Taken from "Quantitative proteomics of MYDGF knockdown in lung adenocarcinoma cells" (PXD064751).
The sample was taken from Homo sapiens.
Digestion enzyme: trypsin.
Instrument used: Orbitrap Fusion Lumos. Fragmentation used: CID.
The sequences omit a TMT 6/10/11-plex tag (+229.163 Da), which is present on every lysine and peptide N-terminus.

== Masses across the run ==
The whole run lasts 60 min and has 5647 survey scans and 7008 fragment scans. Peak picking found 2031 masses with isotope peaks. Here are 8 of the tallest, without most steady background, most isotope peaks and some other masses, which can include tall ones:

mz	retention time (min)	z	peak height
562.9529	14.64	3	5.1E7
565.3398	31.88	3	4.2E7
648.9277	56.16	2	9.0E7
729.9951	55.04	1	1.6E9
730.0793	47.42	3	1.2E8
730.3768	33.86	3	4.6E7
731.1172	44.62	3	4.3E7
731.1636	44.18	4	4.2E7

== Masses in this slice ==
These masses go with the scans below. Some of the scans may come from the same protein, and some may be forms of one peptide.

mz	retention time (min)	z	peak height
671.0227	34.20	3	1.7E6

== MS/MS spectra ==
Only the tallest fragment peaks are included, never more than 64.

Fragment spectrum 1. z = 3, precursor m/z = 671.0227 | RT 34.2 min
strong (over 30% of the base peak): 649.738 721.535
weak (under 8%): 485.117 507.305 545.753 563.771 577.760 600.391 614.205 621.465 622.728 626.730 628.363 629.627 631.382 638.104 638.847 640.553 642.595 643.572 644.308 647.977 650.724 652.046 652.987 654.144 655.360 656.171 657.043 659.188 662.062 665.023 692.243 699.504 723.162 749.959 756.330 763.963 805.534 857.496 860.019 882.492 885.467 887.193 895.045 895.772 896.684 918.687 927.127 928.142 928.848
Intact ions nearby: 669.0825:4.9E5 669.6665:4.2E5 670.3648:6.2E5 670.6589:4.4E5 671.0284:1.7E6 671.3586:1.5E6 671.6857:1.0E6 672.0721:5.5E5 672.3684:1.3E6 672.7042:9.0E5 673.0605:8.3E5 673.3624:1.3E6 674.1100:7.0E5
Hits:
1. GIISAADRLEAAEM(+15.99)YR (confidence 90%)
Protein: Uridine 5'-monophosphate synthase (UMPS, P11172)
Fragment annotation: b10^2+ at 628.363 | b7 at 857.496 | precursor-18^3+ at 665.023 | y6 at 756.330 | b11-17^2+ at 655.360 | b8^2+ at 507.305 | b4 at 600.391

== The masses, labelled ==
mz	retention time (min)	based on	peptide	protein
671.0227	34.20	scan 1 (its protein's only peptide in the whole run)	GIISAADRLEAAEM(+15.99)YR	UMPS (rests on one peptide)